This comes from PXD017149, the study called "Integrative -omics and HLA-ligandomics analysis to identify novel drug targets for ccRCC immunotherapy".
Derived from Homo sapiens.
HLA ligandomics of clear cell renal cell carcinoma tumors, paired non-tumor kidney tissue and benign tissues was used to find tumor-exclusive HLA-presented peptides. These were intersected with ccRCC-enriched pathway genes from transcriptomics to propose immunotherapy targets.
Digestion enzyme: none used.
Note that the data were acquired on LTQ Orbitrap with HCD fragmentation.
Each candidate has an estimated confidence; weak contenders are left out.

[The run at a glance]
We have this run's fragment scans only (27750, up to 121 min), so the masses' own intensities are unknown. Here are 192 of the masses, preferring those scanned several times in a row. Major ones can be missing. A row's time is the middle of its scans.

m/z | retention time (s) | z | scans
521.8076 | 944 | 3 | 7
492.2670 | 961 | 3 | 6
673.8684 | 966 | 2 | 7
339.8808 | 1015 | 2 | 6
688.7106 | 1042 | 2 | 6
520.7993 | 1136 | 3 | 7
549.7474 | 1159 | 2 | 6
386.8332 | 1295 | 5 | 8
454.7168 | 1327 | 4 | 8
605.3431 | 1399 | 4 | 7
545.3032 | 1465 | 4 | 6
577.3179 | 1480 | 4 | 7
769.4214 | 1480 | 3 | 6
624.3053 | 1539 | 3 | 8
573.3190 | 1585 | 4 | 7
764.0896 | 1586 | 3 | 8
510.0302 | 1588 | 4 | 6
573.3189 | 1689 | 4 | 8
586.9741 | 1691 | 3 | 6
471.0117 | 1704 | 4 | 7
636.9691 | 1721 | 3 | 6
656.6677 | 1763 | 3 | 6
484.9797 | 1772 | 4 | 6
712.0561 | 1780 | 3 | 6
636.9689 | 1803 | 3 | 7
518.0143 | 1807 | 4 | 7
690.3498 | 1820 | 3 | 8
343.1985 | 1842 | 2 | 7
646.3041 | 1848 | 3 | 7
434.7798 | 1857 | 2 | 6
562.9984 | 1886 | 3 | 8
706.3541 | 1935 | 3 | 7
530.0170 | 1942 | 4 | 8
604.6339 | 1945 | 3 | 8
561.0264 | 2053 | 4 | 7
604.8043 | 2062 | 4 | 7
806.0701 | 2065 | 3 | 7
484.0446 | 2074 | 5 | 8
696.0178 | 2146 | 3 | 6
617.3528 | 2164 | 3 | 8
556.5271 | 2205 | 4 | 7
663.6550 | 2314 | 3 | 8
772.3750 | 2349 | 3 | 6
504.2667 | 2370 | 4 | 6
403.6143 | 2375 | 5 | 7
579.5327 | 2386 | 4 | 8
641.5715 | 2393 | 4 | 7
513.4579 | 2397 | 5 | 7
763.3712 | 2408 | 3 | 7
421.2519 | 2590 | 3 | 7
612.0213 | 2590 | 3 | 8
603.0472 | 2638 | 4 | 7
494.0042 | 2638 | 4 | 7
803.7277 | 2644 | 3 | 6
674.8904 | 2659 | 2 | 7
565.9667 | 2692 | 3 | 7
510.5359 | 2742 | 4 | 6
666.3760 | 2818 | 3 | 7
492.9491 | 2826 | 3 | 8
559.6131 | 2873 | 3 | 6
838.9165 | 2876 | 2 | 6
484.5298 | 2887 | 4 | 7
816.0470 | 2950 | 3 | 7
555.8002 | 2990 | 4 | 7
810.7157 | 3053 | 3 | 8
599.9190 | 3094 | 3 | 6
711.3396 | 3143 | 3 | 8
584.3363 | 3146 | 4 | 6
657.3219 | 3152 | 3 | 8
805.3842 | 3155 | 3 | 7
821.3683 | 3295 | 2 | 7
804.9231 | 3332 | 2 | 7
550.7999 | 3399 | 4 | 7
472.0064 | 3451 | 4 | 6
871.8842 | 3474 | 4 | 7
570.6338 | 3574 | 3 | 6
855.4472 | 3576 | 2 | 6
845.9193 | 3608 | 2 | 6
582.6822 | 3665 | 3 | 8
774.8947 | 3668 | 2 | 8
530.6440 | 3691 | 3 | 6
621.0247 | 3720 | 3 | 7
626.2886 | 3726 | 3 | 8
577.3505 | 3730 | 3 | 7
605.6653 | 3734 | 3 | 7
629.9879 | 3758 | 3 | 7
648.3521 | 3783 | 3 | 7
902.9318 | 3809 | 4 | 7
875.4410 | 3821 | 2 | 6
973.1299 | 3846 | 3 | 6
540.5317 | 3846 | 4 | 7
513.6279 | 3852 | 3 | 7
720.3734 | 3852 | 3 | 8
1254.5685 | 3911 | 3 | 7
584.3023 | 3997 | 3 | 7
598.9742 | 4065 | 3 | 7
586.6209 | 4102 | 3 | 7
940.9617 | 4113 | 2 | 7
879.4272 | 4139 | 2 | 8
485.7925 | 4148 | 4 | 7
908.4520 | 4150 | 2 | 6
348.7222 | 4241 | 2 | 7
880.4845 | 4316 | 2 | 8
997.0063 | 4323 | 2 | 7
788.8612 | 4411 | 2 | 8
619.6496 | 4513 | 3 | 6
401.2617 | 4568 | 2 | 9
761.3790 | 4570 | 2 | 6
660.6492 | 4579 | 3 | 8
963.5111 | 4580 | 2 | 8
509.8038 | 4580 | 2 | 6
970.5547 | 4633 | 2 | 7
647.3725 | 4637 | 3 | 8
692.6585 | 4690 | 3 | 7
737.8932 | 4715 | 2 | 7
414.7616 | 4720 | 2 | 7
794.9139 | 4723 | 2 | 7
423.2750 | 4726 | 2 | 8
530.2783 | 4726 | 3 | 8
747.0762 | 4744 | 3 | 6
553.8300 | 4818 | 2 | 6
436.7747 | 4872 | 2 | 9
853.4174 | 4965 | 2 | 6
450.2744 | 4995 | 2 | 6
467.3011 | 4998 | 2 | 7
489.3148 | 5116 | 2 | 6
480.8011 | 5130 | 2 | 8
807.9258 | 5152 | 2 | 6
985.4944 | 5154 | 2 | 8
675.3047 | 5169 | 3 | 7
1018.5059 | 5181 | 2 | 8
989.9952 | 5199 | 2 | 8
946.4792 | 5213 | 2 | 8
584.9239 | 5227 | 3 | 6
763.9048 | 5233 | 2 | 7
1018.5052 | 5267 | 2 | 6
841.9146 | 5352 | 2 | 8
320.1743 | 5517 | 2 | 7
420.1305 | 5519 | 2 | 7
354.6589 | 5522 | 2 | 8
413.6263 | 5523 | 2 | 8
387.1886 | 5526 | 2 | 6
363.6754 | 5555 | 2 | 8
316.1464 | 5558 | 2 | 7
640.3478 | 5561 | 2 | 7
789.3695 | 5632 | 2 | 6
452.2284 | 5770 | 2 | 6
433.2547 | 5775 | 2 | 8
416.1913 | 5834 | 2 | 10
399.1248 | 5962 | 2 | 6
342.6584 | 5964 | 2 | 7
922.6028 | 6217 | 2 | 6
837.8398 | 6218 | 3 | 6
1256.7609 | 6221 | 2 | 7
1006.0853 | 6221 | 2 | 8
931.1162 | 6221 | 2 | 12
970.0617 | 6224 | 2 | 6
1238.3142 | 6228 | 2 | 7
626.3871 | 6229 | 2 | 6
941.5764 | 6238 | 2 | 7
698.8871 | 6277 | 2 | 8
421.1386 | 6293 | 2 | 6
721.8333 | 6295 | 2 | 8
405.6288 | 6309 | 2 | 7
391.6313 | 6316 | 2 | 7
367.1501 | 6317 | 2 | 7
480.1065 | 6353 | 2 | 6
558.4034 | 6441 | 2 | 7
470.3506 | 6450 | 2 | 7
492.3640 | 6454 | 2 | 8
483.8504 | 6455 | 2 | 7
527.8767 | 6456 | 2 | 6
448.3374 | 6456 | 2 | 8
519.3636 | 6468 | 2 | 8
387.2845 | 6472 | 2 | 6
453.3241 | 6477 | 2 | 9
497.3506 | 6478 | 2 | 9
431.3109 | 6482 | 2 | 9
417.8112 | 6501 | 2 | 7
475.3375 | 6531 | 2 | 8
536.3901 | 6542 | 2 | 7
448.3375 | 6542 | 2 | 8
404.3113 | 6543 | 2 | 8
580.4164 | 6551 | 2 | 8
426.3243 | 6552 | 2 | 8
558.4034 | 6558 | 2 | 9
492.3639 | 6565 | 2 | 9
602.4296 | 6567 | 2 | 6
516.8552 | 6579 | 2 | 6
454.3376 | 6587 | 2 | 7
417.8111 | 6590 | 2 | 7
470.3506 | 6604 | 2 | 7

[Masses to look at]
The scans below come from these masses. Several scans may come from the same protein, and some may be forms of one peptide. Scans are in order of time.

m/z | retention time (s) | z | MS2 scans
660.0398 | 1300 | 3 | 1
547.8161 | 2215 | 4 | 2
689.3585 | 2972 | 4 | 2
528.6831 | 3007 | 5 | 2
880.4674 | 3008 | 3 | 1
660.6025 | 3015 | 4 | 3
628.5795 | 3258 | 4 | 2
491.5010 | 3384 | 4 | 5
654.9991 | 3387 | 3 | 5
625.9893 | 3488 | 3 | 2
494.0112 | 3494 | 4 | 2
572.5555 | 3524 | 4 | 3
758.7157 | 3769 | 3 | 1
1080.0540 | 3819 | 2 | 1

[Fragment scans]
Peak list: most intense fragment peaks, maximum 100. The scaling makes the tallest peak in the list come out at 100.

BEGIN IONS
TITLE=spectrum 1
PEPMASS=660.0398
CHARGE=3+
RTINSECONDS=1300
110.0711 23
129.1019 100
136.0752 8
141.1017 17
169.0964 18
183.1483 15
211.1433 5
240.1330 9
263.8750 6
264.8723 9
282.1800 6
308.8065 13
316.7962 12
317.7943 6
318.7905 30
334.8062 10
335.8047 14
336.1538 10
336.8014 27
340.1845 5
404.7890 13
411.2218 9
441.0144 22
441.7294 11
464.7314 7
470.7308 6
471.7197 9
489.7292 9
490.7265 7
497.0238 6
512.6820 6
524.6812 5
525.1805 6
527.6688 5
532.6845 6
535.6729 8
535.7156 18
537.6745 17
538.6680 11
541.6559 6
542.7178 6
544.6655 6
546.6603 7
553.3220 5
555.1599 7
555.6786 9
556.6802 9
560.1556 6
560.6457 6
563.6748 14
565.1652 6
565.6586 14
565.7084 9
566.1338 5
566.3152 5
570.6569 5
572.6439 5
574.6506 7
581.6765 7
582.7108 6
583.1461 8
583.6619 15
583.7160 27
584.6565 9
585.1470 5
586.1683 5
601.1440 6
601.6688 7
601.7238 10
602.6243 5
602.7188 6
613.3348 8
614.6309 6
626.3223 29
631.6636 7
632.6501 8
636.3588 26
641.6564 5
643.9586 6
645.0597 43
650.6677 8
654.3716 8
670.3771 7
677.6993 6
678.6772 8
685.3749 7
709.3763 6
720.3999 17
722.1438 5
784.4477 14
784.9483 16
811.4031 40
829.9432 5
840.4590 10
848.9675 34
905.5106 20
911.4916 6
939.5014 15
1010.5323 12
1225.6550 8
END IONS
Best candidate: APIEKTISKAKGQPREPQ
Estimated probability: 99%
Source protein: Immunoglobulin gamma-1 heavy chain (P0DOX5) (or a close relative)
Peak annotations: [(141.1017, "a2"), (169.0964, "b2"), (282.1800, "b3"), (340.1845, "int PIE"), (411.2218, "b4"), (566.3152, "y15^3+"), (613.3348, "y11^2+"), (626.3223, "y5"), (636.3588, "y17^3+"), (720.3999, "y13^2+"), (784.4477, "y14^2+"), (784.9483, "y14^2+ isotope"), (811.4031, "y7"), (840.4590, "y15-NH3^2+"), (848.9675, "y15^2+"), (905.5106, "y16^2+"), (939.5014, "y8"), (1010.5323, "y9"), (1225.6550, "y11")]

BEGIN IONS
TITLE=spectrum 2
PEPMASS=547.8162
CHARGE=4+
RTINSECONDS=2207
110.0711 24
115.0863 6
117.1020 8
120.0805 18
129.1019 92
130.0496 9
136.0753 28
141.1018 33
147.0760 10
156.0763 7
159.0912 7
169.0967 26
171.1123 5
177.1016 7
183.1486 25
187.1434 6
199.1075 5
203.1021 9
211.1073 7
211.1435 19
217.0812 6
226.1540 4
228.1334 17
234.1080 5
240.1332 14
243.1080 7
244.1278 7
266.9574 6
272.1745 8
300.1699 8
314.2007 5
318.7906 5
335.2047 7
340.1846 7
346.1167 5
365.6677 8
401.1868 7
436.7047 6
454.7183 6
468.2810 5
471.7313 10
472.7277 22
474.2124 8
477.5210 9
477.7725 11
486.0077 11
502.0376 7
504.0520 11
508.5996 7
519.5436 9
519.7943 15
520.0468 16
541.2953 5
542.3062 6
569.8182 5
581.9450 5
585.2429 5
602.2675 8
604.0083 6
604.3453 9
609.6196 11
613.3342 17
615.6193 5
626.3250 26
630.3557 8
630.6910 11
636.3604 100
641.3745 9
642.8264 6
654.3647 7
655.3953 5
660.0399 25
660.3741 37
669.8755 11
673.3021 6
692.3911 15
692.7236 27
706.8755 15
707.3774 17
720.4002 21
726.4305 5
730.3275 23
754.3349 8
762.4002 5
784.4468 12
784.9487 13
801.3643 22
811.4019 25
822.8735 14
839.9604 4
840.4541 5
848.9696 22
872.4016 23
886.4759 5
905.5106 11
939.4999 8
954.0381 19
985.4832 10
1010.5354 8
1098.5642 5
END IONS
Against scan 1, this peptide measures about 210.14 Da heavier. Shared peaks include that scan's y8, y9, y11^2+, y13^2+, y14^2+, y15^2+, y16^2+ and y17^3+.
Best candidate: LPAPIEKTISKAKGQPREPQ
Estimated probability: 99%
Source protein: Immunoglobulin gamma-1 heavy chain (P0DOX5) (or a close relative)
Peak annotations: [(130.0496, "y1-NH3"), (147.0760, "y1"), (183.1486, "a2"), (211.1435, "b2"), (244.1278, "y2"), (340.1846, "int PIE"), (468.2810, "int PIEK"), (477.5210, "y17^4+"), (477.7725, "y17^4+ isotope"), (519.5436, "y19^4+"), (519.7943, "y19^4+ isotope"), (520.0468, "y19^4+ 2nd isotope"), (569.8182, "y10^2+"), (604.0083, "y16^3+"), (604.3453, "y16^3+ isotope"), (613.3342, "y11^2+"), (626.3250, "y5"), (636.3604, "y17^3+"), (660.0399, "y18^3+"), (660.3741, "y18^3+ isotope"), (669.8755, "y12^2+"), (692.3911, "y19^3+"), (692.7236, "y19^3+ isotope"), (720.4002, "y13^2+"), (784.4468, "y14^2+"), (784.9487, "y14^2+ isotope"), (811.4019, "y7"), (839.9604, "y15-H2O^2+"), (840.4541, "y15-NH3^2+"), (848.9696, "y15^2+"), (905.5106, "y16^2+"), (939.4999, "y8"), (954.0381, "y17^2+"), (1010.5354, "y9")]

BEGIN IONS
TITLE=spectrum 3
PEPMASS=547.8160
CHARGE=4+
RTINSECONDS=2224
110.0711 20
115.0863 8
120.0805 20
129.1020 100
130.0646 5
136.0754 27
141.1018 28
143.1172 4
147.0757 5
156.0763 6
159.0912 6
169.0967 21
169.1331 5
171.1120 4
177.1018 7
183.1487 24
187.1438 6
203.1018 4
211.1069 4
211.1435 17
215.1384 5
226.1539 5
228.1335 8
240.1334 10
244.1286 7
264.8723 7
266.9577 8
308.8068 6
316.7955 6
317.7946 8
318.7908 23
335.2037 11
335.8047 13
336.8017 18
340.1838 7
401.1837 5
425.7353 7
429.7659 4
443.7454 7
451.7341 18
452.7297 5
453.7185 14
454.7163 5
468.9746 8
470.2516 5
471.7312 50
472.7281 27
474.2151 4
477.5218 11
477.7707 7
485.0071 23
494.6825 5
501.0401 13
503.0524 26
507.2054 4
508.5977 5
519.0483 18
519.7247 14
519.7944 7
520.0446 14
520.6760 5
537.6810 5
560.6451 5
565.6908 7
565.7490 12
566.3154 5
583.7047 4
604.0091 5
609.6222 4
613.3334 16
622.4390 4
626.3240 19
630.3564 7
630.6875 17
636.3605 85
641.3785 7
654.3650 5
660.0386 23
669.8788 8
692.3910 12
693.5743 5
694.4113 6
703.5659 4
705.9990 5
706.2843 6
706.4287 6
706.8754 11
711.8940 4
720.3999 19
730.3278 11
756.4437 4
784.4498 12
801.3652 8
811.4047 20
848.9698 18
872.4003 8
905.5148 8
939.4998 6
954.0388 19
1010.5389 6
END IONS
Same precursor as scan 2 and at about the same time. Recurring here: scan 2's y15^2+, y16^2+, y16^3+, y17^2+, y17^3+, y17^4+, y18^3+ and y19^3+.
Best candidate: LPAPIEKTISKAKGQPREPQ
Estimated probability: 99%
Source protein: Immunoglobulin gamma-1 heavy chain (P0DOX5) (or a close relative)
Peak annotations: [(147.0757, "y1"), (183.1487, "a2"), (211.1435, "b2"), (244.1286, "y2"), (340.1838, "int PIE"), (470.2516, "y8^2+"), (477.5218, "y17^4+"), (477.7707, "y17^4+ isotope"), (566.3154, "y15^3+"), (604.0091, "y16^3+"), (613.3334, "y11^2+"), (626.3240, "y5"), (636.3605, "y17^3+"), (660.0386, "y18^3+"), (669.8788, "y12^2+"), (692.3910, "y19^3+"), (711.8940, "y13-NH3^2+"), (720.3999, "y13^2+"), (784.4498, "y14^2+"), (811.4047, "y7"), (848.9698, "y15^2+"), (905.5148, "y16^2+"), (939.4998, "y8"), (954.0388, "y17^2+"), (1010.5389, "y9")]

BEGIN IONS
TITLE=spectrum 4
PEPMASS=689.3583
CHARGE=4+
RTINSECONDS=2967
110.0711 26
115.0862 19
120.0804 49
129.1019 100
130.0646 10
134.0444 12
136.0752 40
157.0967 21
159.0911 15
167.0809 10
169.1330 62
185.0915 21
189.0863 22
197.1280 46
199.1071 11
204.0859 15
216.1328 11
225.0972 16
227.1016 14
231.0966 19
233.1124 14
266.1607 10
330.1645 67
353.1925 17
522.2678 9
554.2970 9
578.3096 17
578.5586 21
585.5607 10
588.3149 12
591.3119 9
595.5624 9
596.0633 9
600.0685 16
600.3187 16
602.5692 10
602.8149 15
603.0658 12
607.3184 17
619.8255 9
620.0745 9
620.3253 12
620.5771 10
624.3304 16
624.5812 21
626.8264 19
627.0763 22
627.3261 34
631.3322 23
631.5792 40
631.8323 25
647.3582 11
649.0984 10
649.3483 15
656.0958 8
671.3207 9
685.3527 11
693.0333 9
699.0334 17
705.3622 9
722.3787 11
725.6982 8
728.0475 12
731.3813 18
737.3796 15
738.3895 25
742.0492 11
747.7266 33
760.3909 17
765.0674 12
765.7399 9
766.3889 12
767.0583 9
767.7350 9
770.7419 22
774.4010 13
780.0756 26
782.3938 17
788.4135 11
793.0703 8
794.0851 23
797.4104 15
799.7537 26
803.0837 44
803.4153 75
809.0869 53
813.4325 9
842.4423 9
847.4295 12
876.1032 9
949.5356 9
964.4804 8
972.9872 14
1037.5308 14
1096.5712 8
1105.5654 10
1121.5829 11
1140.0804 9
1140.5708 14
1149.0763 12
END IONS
Best candidate: KSHKWDRELISERWKNFPSPVD
Estimated probability: 90%
Source protein: Hemopexin (HPX, P02790)
Peak annotations: [(110.0711, "Imm-H"), (120.0804, "Imm-F"), (134.0444, "y1"), (159.0911, "Imm-W"), (199.1071, "b2-NH3"), (216.1328, "b2"), (233.1124, "y2"), (330.1645, "y3"), (353.1925, "b3"), (647.3582, "b10^2+"), (649.3483, "b5-H2O"), (747.7266, "b17^3+"), (780.0756, "b18^3+"), (782.3938, "b6"), (809.0869, "b19^3+"), (876.1032, "y21^3+")]

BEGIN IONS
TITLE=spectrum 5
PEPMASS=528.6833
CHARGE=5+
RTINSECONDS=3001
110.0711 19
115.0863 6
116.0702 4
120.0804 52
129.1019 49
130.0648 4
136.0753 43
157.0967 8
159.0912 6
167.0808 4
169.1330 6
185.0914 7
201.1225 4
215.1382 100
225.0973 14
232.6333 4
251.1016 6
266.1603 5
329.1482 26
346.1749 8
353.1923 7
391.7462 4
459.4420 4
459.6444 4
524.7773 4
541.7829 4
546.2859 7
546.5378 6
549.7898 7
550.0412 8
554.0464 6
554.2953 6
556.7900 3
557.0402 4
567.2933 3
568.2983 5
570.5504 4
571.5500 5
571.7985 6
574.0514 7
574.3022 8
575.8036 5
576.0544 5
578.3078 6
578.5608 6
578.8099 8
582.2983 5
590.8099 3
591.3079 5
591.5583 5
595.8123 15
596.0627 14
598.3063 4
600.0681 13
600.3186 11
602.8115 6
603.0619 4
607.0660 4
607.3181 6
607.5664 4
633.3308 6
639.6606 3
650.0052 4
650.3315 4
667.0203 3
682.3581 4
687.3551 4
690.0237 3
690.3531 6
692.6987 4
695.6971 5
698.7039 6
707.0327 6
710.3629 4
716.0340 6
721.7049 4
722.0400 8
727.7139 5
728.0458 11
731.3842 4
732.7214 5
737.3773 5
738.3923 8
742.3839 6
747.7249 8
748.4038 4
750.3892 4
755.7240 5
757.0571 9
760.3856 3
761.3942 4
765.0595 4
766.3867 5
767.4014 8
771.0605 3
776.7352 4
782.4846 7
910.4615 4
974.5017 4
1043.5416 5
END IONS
Compared with scan 4, this peptide measures about 115.02 Da lighter. Shared peaks include that scan's b3 and b17^3+. Shifted by that mass: scan 4's y3 to 215.1382 (y2 here).
Best candidate: KSHKWDRELISERWKNFPSPV
Estimated probability: 90%
Source protein: Hemopexin (HPX, P02790)
Peak annotations: [(110.0711, "Imm-H"), (120.0804, "Imm-F"), (159.0912, "Imm-W"), (215.1382, "y2"), (232.6333, "b4-NH3^2+"), (353.1923, "b3"), (546.2859, "y5"), (582.2983, "b9-NH3^2+"), (590.8099, "b9^2+"), (600.3186, "int ERWK"), (650.3315, "b5-NH3"), (682.3581, "b11-NH3^2+"), (698.7039, "b16^3+"), (747.7249, "b17^3+"), (974.5017, "y8")]

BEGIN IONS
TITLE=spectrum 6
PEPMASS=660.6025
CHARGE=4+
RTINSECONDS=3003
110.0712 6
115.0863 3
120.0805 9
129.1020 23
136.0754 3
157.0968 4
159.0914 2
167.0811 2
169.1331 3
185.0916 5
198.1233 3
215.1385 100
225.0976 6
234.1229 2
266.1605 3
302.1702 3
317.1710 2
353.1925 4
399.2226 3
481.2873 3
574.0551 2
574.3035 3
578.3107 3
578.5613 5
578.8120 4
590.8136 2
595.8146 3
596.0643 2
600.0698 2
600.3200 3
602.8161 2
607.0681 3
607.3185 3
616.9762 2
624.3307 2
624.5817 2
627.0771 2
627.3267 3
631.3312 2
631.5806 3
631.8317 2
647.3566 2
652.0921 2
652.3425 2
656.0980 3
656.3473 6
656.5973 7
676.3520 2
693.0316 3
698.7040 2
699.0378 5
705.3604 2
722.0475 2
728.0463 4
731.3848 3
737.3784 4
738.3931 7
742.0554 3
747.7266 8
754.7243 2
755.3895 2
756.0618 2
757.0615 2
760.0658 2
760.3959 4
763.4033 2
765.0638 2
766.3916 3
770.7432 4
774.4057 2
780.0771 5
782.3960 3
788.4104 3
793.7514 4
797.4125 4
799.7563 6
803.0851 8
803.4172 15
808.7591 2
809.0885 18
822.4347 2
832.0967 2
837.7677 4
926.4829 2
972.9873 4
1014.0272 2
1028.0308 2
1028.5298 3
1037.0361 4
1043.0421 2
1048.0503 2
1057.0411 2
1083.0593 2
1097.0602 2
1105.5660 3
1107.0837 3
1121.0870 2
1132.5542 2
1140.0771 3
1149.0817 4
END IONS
Same neutral mass as scan 5, in a different charge state and at about the same time. Shared peaks include that scan's b3, b9^2+, b16^3+, b17^3+ and y2.
Best candidate: KSHKWDRELISERWKNFPSPV
Estimated probability: 99%
Source protein: Hemopexin (HPX, P02790)
Peak annotations: [(110.0712, "Imm-H"), (120.0805, "Imm-F"), (157.0968, "int PS-CO"), (159.0914, "Imm-W"), (167.0811, "int PS-H2O"), (185.0916, "int PS"), (198.1233, "b2-H2O"), (215.1385, "y2"), (225.0976, "int SH"), (266.1605, "int HK"), (302.1702, "y3"), (353.1925, "b3"), (399.2226, "y4"), (481.2873, "b4"), (590.8136, "b9^2+"), (600.3200, "int ERWK"), (647.3566, "b10^2+"), (656.0980, "precursor-H2O^4+"), (656.3473, "precursor-NH3^4+"), (656.5973, "precursor-NH3^4+ isotope"), (698.7040, "b16^3+"), (699.0378, "b16^3+ isotope"), (747.7266, "b17^3+"), (755.3895, "b12^2+"), (780.0771, "b18^3+"), (782.3960, "b6"), (808.7591, "y19^3+"), (809.0885, "b19^3+"), (837.7677, "y20^3+"), (926.4829, "b14^2+"), (1121.0870, "b17^2+")]

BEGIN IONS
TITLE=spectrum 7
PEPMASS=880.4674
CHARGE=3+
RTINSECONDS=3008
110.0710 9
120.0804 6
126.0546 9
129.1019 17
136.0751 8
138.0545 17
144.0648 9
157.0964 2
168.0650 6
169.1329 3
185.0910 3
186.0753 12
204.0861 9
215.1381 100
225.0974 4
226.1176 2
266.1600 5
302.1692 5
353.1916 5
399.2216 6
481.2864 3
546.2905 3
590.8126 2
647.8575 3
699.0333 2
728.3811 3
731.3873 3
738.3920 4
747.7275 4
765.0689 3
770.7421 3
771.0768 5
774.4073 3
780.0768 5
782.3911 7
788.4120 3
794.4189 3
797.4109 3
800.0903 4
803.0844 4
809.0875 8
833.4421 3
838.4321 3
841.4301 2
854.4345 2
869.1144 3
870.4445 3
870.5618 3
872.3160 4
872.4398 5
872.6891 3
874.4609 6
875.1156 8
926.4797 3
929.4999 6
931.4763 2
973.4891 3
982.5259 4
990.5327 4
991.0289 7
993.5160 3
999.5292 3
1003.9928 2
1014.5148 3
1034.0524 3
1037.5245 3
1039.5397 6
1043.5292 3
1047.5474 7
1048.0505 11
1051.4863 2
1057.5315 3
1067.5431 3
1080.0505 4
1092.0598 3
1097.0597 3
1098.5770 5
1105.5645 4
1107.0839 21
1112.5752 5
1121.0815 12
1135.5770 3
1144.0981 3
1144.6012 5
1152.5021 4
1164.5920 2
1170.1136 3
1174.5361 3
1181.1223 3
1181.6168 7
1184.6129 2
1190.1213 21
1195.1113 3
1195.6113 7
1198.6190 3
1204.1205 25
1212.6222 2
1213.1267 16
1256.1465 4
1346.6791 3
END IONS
The same neutral mass as scan 5, at another charge and at about the same time. Recurring here: that scan's b3, b9^2+, y2 and y5.
Best candidate: KSHKWDRELISERWKNFPSPV
Estimated probability: 99%
Source protein: Hemopexin (HPX, P02790)
Peak annotations: [(110.0710, "Imm-H"), (120.0804, "Imm-F"), (157.0964, "int PS-CO"), (185.0910, "int PS"), (215.1381, "y2"), (225.0974, "int SH"), (266.1600, "int HK"), (302.1692, "y3"), (353.1916, "b3"), (399.2216, "y4"), (481.2864, "b4"), (546.2905, "y5"), (590.8126, "b9^2+"), (782.3911, "b6"), (833.4421, "b13^2+"), (874.4609, "precursor-H2O^3+"), (926.4797, "b14^2+"), (929.4999, "y15^2+"), (990.5327, "b15^2+"), (991.0289, "b15^2+ isotope"), (1039.5397, "a8"), (1047.5474, "b16^2+"), (1048.0505, "b16^2+ isotope"), (1067.5431, "b8"), (1080.0505, "y17^2+"), (1112.5752, "b17-NH3^2+"), (1121.0815, "b17^2+"), (1135.5770, "y18-NH3^2+"), (1144.0981, "y18^2+"), (1144.6012, "y18^2+ isotope"), (1204.1205, "b19-H2O^2+"), (1212.6222, "y19^2+"), (1213.1267, "b19^2+"), (1256.1465, "y20^2+"), (1346.6791, "y11")]

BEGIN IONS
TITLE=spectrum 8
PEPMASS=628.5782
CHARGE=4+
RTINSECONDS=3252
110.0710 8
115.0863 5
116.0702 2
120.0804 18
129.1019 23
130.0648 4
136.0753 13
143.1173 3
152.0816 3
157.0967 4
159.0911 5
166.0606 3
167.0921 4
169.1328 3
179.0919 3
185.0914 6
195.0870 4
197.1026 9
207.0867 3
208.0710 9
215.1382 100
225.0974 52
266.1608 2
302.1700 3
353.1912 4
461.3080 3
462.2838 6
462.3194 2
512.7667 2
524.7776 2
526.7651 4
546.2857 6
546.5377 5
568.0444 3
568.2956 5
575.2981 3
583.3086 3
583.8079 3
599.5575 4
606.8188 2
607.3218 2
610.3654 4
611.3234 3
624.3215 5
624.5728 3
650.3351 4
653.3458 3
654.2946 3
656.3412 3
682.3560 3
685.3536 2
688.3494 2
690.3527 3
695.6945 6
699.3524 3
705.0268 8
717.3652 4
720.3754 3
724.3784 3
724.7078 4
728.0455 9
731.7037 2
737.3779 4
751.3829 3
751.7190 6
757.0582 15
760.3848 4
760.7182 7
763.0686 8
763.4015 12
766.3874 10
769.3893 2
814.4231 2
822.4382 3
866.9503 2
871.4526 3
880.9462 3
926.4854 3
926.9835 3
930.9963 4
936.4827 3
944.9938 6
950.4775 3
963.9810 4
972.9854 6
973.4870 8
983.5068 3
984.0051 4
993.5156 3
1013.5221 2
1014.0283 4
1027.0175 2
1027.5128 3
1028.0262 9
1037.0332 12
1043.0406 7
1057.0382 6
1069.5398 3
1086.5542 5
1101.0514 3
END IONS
Relative to scan 5, this peptide measures about 128.10 Da lighter. The peaks in common include that scan's y2 and y5. Moved by the same mass, divided by the ion's charge: that scan's b3 to 225.0974 (b2 here), b9^2+ to 526.7651 (b8^2+ here), b17^3+ to 705.0268 (b16^3+ here).
Best candidate: SHKWDRELISERWKNFPSPV
Estimated probability: 99%
Source protein: Hemopexin (HPX, P02790)
Peak annotations: [(110.0710, "Imm-H"), (120.0804, "Imm-F"), (157.0967, "int PS-CO"), (159.0911, "Imm-W"), (185.0914, "int PS"), (197.1026, "a2"), (207.0867, "b2-H2O"), (215.1382, "y2"), (225.0974, "b2"), (266.1608, "int HK"), (302.1700, "y3"), (353.1912, "b3"), (526.7651, "b8^2+"), (546.2857, "y5"), (575.2981, "b13^3+"), (583.3086, "b9^2+"), (583.8079, "b9^2+ isotope"), (606.8188, "y19^4+"), (624.3215, "precursor-NH3^4+"), (624.5728, "precursor-NH3^4+ isotope"), (654.2946, "b5"), (705.0268, "b16^3+"), (720.3754, "y17^3+"), (737.3779, "b17^3+"), (760.3848, "b12-H2O^2+"), (763.0686, "y18^3+"), (763.4015, "y18^3+ isotope"), (766.3874, "b18^3+"), (769.3893, "b12^2+"), (926.4854, "b14^2+"), (926.9835, "b14^2+ isotope"), (983.5068, "b15^2+"), (984.0051, "b15^2+ isotope"), (1057.0382, "b16^2+")]

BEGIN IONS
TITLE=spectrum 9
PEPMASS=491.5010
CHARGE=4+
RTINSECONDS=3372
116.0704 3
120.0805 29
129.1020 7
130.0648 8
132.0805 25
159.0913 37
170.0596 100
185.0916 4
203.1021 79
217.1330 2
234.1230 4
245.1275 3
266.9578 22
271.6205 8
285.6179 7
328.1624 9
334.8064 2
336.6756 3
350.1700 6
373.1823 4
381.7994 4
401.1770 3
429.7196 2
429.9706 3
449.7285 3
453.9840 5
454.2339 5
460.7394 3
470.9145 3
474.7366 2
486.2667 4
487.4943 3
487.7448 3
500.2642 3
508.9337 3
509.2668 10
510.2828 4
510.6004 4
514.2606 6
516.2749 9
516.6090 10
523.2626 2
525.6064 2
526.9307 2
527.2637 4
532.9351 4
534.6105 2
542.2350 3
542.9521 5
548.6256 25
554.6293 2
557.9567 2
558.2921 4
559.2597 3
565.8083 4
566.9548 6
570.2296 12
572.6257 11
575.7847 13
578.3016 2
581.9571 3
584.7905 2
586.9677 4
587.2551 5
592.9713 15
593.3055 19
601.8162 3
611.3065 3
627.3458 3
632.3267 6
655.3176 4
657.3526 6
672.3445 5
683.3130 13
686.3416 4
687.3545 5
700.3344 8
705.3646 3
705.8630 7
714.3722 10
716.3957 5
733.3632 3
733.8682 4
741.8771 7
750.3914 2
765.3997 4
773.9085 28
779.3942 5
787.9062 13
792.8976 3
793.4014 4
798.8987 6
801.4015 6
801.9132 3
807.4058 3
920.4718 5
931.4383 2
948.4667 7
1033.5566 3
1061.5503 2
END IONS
Best candidate: WDRELISERWKNFPS
Estimated probability: 99%
Source protein: Hemopexin (HPX, P02790)
Peak annotations: [(120.0805, "Imm-F"), (159.0913, "Imm-W"), (185.0916, "y2-H2O"), (203.1021, "y2"), (285.6179, "b4-NH3^2+"), (350.1700, "y3"), (373.1823, "int SER"), (401.1770, "int DRE"), (486.2667, "int ISER"), (514.2606, "int DREL"), (523.2626, "y8-H2O^2+"), (554.6293, "y13^3+"), (559.2597, "a4"), (570.2296, "b4-NH3"), (575.7847, "y9^2+"), (584.7905, "b9-NH3^2+"), (587.2551, "b4"), (592.9713, "y14^3+"), (593.3055, "b9^2+"), (632.3267, "y10^2+"), (672.3445, "a5"), (683.3130, "b5-NH3"), (686.3416, "b10^2+"), (700.3344, "b5"), (741.8771, "b11-NH3^2+"), (750.3914, "b11^2+"), (798.8987, "b12-NH3^2+"), (807.4058, "b12^2+"), (920.4718, "b14-H2O^2+")]

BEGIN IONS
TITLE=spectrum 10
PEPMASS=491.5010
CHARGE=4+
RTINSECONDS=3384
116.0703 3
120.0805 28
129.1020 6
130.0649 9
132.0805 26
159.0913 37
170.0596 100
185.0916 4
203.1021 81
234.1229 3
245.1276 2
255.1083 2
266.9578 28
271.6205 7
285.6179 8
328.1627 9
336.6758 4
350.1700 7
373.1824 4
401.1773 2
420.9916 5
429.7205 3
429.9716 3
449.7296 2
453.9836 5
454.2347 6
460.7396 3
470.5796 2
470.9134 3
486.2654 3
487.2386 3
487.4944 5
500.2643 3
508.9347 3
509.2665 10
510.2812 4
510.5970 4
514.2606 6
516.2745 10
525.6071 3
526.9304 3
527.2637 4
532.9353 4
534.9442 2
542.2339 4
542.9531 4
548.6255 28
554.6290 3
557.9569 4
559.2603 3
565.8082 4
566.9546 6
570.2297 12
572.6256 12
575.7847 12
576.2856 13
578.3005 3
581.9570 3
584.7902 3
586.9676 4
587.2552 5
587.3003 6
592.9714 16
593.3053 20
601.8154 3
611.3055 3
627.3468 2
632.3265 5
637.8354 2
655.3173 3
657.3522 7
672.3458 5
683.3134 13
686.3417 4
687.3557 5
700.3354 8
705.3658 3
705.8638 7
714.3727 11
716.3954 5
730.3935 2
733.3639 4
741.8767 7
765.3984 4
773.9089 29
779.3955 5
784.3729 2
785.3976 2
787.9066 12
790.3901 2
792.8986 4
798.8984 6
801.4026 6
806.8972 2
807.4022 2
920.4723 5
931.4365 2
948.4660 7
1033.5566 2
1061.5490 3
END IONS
Same precursor as scan 9 and at about the same time. Recurring here: that scan's b9^2+, b10^2+, y2, y3, y9^2+, y10^2+, y13^3+ and y14^3+.
Best candidate: WDRELISERWKNFPS
Estimated probability: 99%
Source protein: Hemopexin (HPX, P02790)
Peak annotations: [(120.0805, "Imm-F"), (159.0913, "Imm-W"), (185.0916, "y2-H2O"), (203.1021, "y2"), (285.6179, "b4-NH3^2+"), (350.1700, "y3"), (373.1824, "int SER"), (401.1773, "int DRE"), (486.2654, "int ISER"), (487.2386, "precursor-NH3^4+"), (514.2606, "int DREL"), (554.6290, "y13^3+"), (559.2603, "a4"), (570.2297, "b4-NH3"), (575.7847, "y9^2+"), (576.2856, "y9^2+ isotope"), (584.7902, "b9-NH3^2+"), (587.2552, "b4"), (592.9714, "y14^3+"), (593.3053, "b9^2+"), (632.3265, "y10^2+"), (672.3458, "a5"), (683.3134, "b5-NH3"), (686.3417, "b10^2+"), (700.3354, "b5"), (741.8767, "b11-NH3^2+"), (798.8984, "b12-NH3^2+"), (920.4723, "b14-H2O^2+")]

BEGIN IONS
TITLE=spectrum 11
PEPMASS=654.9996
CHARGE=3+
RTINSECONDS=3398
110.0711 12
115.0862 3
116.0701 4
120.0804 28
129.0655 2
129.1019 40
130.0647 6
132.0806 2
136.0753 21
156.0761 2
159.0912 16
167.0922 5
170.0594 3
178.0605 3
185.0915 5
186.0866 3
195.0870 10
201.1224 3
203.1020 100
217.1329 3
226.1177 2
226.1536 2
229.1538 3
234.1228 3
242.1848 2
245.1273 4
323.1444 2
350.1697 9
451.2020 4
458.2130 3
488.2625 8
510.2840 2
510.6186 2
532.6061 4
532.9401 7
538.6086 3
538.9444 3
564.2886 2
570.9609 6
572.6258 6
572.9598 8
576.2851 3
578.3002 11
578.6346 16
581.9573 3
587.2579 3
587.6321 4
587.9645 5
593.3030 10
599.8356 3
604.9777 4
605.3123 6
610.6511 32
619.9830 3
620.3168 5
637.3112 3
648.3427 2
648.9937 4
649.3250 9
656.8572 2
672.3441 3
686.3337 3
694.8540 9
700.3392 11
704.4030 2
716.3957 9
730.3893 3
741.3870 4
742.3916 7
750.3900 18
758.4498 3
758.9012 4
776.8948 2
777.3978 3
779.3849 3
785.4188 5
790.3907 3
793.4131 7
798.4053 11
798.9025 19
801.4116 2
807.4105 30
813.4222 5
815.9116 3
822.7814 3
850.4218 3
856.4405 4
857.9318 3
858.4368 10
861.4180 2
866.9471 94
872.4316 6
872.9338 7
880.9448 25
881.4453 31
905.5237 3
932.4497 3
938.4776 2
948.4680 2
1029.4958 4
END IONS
Same neutral mass as scan 9, in a different charge state and at about the same time. Recurring here: that scan's b4, b5, b9^2+, b11^2+, b12^2+, y2 and y3.
Best candidate: WDRELISERWKNFPS
Estimated probability: 99%
Source protein: Hemopexin (HPX, P02790)
Peak annotations: [(120.0804, "Imm-F"), (159.0912, "Imm-W"), (185.0915, "y2-H2O"), (203.1020, "y2"), (350.1697, "y3"), (458.2130, "b3"), (587.2579, "b4"), (593.3030, "b9^2+"), (648.9937, "precursor-H2O^3+"), (649.3250, "precursor-NH3^3+"), (672.3441, "a5"), (700.3392, "b5"), (741.3870, "b11-H2O^2+"), (750.3900, "b11^2+"), (798.4053, "b12-H2O^2+"), (798.9025, "b12-NH3^2+"), (807.4105, "b12^2+"), (813.4222, "b6"), (872.4316, "b13-NH3^2+"), (872.9338, "b13-NH3^2+ isotope"), (880.9448, "b13^2+"), (881.4453, "b13^2+ isotope"), (1029.4958, "b8")]

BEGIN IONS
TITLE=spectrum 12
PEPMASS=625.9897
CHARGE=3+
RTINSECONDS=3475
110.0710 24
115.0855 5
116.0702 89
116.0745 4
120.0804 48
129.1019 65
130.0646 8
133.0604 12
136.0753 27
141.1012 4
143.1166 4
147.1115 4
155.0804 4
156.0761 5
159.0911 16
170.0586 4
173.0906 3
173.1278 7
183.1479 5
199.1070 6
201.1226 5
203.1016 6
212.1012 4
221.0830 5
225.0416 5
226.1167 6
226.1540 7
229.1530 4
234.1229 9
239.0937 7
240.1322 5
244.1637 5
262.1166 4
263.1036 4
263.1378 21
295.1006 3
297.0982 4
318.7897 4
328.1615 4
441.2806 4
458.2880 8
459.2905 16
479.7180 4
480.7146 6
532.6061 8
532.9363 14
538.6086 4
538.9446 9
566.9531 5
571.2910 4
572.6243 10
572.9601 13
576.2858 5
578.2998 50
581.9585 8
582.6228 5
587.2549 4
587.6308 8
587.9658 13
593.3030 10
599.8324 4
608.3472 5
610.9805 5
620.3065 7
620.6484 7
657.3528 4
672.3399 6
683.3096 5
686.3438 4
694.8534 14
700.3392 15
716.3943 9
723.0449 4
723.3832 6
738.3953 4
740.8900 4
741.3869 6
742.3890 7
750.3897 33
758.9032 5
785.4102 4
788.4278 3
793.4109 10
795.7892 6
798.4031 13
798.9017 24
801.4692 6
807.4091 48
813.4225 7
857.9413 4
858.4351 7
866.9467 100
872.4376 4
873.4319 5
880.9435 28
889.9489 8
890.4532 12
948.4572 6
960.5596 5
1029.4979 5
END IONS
Relative to scan 9, this peptide measures about 87.03 Da lighter. Shared peaks include scan 9's b4, b5, b9^2+, b10^2+, b11^2+ and b12^2+. Moved by the same mass: scan 9's y2 to 116.0702 (y1 here), y3 to 263.1378 (y2 here).
Best candidate: WDRELISERWKNFP
Estimated probability: 99%
Source protein: Hemopexin (HPX, P02790)
Peak annotations: [(116.0702, "y1"), (120.0804, "Imm-F"), (159.0911, "Imm-W"), (263.1378, "y2"), (587.2549, "b4"), (593.3030, "b9^2+"), (620.3065, "precursor-NH3^3+"), (672.3399, "a5"), (683.3096, "b5-NH3"), (686.3438, "b10^2+"), (700.3392, "b5"), (741.3869, "b11-H2O^2+"), (750.3897, "b11^2+"), (798.4031, "b12-H2O^2+"), (798.9017, "b12-NH3^2+"), (807.4091, "b12^2+"), (813.4225, "b6"), (872.4376, "b13-NH3^2+"), (880.9435, "b13^2+"), (1029.4979, "b8")]

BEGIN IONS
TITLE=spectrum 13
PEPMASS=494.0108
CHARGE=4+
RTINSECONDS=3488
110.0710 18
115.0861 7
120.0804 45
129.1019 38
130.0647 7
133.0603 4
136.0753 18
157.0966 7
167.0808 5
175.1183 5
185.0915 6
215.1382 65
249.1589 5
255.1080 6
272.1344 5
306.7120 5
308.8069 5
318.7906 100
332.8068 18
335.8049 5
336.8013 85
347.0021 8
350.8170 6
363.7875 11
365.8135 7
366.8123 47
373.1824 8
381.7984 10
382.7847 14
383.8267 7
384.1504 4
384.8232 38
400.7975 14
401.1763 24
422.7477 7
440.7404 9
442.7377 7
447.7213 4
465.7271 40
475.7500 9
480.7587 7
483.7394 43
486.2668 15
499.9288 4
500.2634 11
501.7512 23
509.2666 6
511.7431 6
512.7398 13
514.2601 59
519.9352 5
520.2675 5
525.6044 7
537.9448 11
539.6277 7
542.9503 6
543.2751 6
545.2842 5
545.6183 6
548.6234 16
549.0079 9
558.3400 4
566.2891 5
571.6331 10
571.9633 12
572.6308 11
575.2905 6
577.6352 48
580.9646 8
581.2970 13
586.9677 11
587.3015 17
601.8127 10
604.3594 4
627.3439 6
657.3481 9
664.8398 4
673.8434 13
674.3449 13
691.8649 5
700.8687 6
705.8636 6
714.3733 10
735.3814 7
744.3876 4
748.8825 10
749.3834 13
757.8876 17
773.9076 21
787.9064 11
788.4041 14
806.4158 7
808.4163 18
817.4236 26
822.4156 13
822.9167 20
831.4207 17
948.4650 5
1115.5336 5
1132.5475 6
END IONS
Relative to scan 8, this peptide measures about 538.27 Da lighter. Recurring here: that scan's y2. Shifted by that mass, divided by the ion's charge: that scan's b12^2+ to 500.2634 (b8^2+ here), b14^2+ to 657.3481 (b10^2+ here), b16^2+ to 787.9064 (b12^2+ here), b16^3+ to 525.6044 (b12^3+ here), b18^3+ to 586.9677 (b14^3+ here).
Best candidate: DRELISERWKNFPSPV
Estimated probability: 99%
Source protein: Hemopexin (HPX, P02790)
Peak annotations: [(120.0804, "Imm-F"), (215.1382, "y2"), (255.1080, "b2-NH3"), (272.1344, "b2"), (373.1824, "a3"), (384.1504, "b3-NH3"), (401.1763, "b3"), (486.2668, "a4"), (500.2634, "b8^2+"), (514.2601, "b4"), (525.6044, "b12^3+"), (586.9677, "b14^3+"), (587.3015, "b14^3+ isotope"), (627.3439, "b5"), (657.3481, "b10^2+"), (664.8398, "y11-H2O^2+"), (673.8434, "y11^2+"), (674.3449, "y11^2+ isotope"), (705.8636, "b11-NH3^2+"), (714.3733, "b6"), (787.9064, "b12^2+"), (788.4041, "b12^2+ isotope")]

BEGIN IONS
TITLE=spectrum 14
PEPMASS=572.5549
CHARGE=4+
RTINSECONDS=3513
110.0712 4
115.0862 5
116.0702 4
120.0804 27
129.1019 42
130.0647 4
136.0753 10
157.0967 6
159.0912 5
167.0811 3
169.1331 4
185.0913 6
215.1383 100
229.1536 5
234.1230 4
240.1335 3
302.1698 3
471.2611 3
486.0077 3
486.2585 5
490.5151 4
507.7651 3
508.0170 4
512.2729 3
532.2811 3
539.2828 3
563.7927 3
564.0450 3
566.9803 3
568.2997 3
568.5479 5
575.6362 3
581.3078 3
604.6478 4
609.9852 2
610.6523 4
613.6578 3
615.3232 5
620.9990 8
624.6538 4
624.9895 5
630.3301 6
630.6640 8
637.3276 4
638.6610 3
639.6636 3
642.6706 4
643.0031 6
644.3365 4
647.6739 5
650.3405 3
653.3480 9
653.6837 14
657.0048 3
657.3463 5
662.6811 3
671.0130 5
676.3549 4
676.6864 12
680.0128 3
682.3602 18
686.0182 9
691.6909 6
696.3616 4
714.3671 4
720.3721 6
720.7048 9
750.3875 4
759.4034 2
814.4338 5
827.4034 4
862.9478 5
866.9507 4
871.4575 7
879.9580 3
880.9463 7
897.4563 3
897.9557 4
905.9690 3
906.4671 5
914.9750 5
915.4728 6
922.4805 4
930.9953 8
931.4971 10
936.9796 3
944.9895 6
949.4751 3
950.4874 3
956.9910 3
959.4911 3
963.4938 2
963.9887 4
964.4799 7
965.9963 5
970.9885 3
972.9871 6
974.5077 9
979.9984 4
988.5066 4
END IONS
Against scan 8, this peptide measures about 224.09 Da lighter. The peaks in common include scan 8's y2, y3 and y17^3+. Shifted by that mass, divided by the ion's charge: that scan's b9^2+ to 471.2611 (b7^2+ here), b12^2+ to 657.3463 (b10^2+ here), b14^2+ to 814.4338 (b12^2+ here), b15^2+ to 871.4575 (b13^2+ here), b16^2+ to 944.9895 (b14^2+ here).
Best candidate: KWDRELISERWKNFPSPV
Estimated probability: 99%
Source protein: Hemopexin (HPX, P02790)
Peak annotations: [(120.0804, "Imm-F"), (159.0912, "Imm-W"), (215.1383, "y2"), (302.1698, "y3"), (471.2611, "b7^2+"), (568.2997, "precursor-NH3^4+"), (568.5479, "precursor-NH3^4+ isotope"), (581.3078, "b13^3+"), (630.3301, "y10^2+"), (657.3463, "b10^2+"), (662.6811, "b15^3+"), (691.6909, "b16^3+"), (720.3721, "y17^3+"), (720.7048, "y17^3+ isotope"), (750.3875, "b11^2+"), (814.4338, "b12^2+"), (862.9478, "b13-NH3^2+"), (871.4575, "b13^2+"), (944.9895, "b14^2+"), (974.5077, "y8")]

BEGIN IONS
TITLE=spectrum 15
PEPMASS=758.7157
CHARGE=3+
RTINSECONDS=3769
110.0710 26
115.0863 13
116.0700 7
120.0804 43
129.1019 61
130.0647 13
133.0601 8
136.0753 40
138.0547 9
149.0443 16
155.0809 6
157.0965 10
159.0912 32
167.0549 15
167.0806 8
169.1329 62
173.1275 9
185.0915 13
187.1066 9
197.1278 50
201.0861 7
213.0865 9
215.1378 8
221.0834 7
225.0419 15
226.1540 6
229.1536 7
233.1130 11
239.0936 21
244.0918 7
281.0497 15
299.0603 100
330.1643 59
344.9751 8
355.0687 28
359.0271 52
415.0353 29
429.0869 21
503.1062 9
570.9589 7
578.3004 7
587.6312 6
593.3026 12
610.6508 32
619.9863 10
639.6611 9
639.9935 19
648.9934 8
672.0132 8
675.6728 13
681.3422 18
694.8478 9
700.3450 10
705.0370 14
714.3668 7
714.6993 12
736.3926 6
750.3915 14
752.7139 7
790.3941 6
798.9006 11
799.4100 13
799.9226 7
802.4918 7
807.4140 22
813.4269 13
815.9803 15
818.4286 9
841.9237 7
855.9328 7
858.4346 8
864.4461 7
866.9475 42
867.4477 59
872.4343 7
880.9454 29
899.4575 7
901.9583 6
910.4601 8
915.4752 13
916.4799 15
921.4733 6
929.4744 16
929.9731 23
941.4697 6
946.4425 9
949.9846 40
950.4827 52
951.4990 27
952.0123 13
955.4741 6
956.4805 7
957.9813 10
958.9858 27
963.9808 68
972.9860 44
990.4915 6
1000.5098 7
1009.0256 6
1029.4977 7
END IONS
Relative to scan 11, the neutral mass is about 311.15 Da heavier. The peaks in common include that scan's b5, b6, b8, b9^2+, b11^2+, b12^2+ and b13^2+.
Best candidate: WDRELISERWKNFPSPVD
Estimated probability: 99%
Source protein: Hemopexin (HPX, P02790)
Peak annotations: [(120.0804, "Imm-F"), (159.0912, "Imm-W"), (233.1130, "y2"), (330.1643, "y3"), (593.3026, "b9^2+"), (700.3450, "b5"), (750.3915, "b11^2+"), (752.7139, "precursor-H2O^3+"), (798.9006, "b12-NH3^2+"), (807.4140, "b12^2+"), (813.4269, "b6"), (872.4343, "b13-NH3^2+"), (880.9454, "b13^2+"), (929.4744, "b14^2+"), (929.9731, "b14^2+ isotope"), (963.9808, "b15-H2O^2+"), (972.9860, "b15^2+"), (1029.4977, "b8")]

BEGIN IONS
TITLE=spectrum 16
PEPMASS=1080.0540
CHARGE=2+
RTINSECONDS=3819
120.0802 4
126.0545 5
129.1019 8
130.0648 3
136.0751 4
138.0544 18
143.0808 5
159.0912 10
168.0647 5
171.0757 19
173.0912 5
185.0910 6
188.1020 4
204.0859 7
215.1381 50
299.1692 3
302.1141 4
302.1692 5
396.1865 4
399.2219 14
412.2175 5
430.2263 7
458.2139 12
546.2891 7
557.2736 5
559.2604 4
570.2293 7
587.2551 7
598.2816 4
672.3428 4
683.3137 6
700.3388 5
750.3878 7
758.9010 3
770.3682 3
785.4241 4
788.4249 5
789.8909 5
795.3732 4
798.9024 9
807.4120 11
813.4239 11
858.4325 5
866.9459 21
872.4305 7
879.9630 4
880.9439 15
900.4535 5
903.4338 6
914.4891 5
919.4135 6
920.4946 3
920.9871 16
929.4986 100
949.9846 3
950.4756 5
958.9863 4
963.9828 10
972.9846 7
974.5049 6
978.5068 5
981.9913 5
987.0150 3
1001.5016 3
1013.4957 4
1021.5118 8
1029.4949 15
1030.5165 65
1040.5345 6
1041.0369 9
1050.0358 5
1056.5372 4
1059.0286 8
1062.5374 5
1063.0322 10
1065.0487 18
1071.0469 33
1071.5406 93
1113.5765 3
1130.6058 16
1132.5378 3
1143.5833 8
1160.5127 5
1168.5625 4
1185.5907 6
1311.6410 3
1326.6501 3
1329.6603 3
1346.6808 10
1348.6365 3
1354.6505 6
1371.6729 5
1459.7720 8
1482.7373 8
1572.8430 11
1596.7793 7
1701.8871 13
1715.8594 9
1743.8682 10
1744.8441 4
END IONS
Relative to scan 15, the neutral mass is about 115.03 Da lighter. The peaks in common include scan 15's b5, b6, b8, b11^2+, b12^2+, b13^2+ and b15^2+. Shifted by that mass: that scan's y3 to 215.1381 (y2 here).
Best candidate: WDRELISERWKNFPSPV
Estimated probability: 99%
Source protein: Hemopexin (HPX, P02790)
Peak annotations: [(120.0802, "Imm-F"), (159.0912, "Imm-W"), (185.0910, "int PS"), (215.1381, "y2"), (302.1141, "b2"), (302.1692, "y3"), (399.2219, "y4"), (458.2139, "b3"), (546.2891, "y5"), (559.2604, "a4"), (570.2293, "b4-NH3"), (587.2551, "b4"), (672.3428, "a5"), (683.3137, "b5-NH3"), (700.3388, "b5"), (750.3878, "b11^2+"), (785.4241, "a6"), (788.4249, "y7"), (798.9024, "b12-NH3^2+"), (807.4120, "b12^2+"), (813.4239, "b6"), (872.4305, "b13-NH3^2+"), (880.9439, "b13^2+"), (900.4535, "b7"), (920.4946, "y15-H2O^2+"), (920.9871, "y15-NH3^2+"), (929.4986, "y15^2+"), (963.9828, "b15-H2O^2+"), (972.9846, "b15^2+"), (974.5049, "y8"), (978.5068, "y16-NH3^2+"), (987.0150, "y16^2+"), (1001.5016, "a8"), (1021.5118, "b16^2+"), (1029.4949, "b8"), (1071.0469, "precursor-H2O^2+"), (1071.5406, "precursor-NH3^2+"), (1113.5765, "y9-NH3"), (1130.6058, "y9"), (1168.5625, "b9-NH3"), (1185.5907, "b9"), (1329.6603, "y11-NH3"), (1346.6808, "y11"), (1354.6505, "b10-NH3"), (1371.6729, "b10"), (1459.7720, "y12"), (1482.7373, "b11-NH3"), (1572.8430, "y13"), (1596.7793, "b12-NH3"), (1701.8871, "y14"), (1743.8682, "b13-NH3")]

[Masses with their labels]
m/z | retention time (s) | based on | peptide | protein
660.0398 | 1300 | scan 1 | APIEKTISKAKGQPREPQ | Immunoglobulin gamma-1 heavy chain (P0DOX5) (or a close relative)
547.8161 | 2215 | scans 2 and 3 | LPAPIEKTISKAKGQPREPQ | Immunoglobulin gamma-1 heavy chain (P0DOX5) (or a close relative)
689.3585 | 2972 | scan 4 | KSHKWDRELISERWKNFPSPVD | HPX
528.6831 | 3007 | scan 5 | KSHKWDRELISERWKNFPSPV | HPX
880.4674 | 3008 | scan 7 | KSHKWDRELISERWKNFPSPV | HPX
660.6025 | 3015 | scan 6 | KSHKWDRELISERWKNFPSPV | HPX
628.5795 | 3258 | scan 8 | SHKWDRELISERWKNFPSPV | HPX
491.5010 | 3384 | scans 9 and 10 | WDRELISERWKNFPS | HPX
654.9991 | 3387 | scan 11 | WDRELISERWKNFPS | HPX
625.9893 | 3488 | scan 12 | WDRELISERWKNFP | HPX
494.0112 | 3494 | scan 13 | DRELISERWKNFPSPV | HPX
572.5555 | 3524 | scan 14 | KWDRELISERWKNFPSPV | HPX
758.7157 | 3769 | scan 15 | WDRELISERWKNFPSPVD | HPX
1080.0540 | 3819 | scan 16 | WDRELISERWKNFPSPV | HPX

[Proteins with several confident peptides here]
- Scans 1, 2 and 3: 2 peptides of Immunoglobulin gamma-1 heavy chain (P0DOX5). These scans cover residues 330-349 of its 449 residues. Each could also come from a close relative.
- Scans 4, 5, 6, 7, 8, 9, 10, 11, 12, 13, 14, 15 and 16: 9 peptides of Hemopexin (HPX, P02790). These scans cover residues 77-98 of its 462 residues.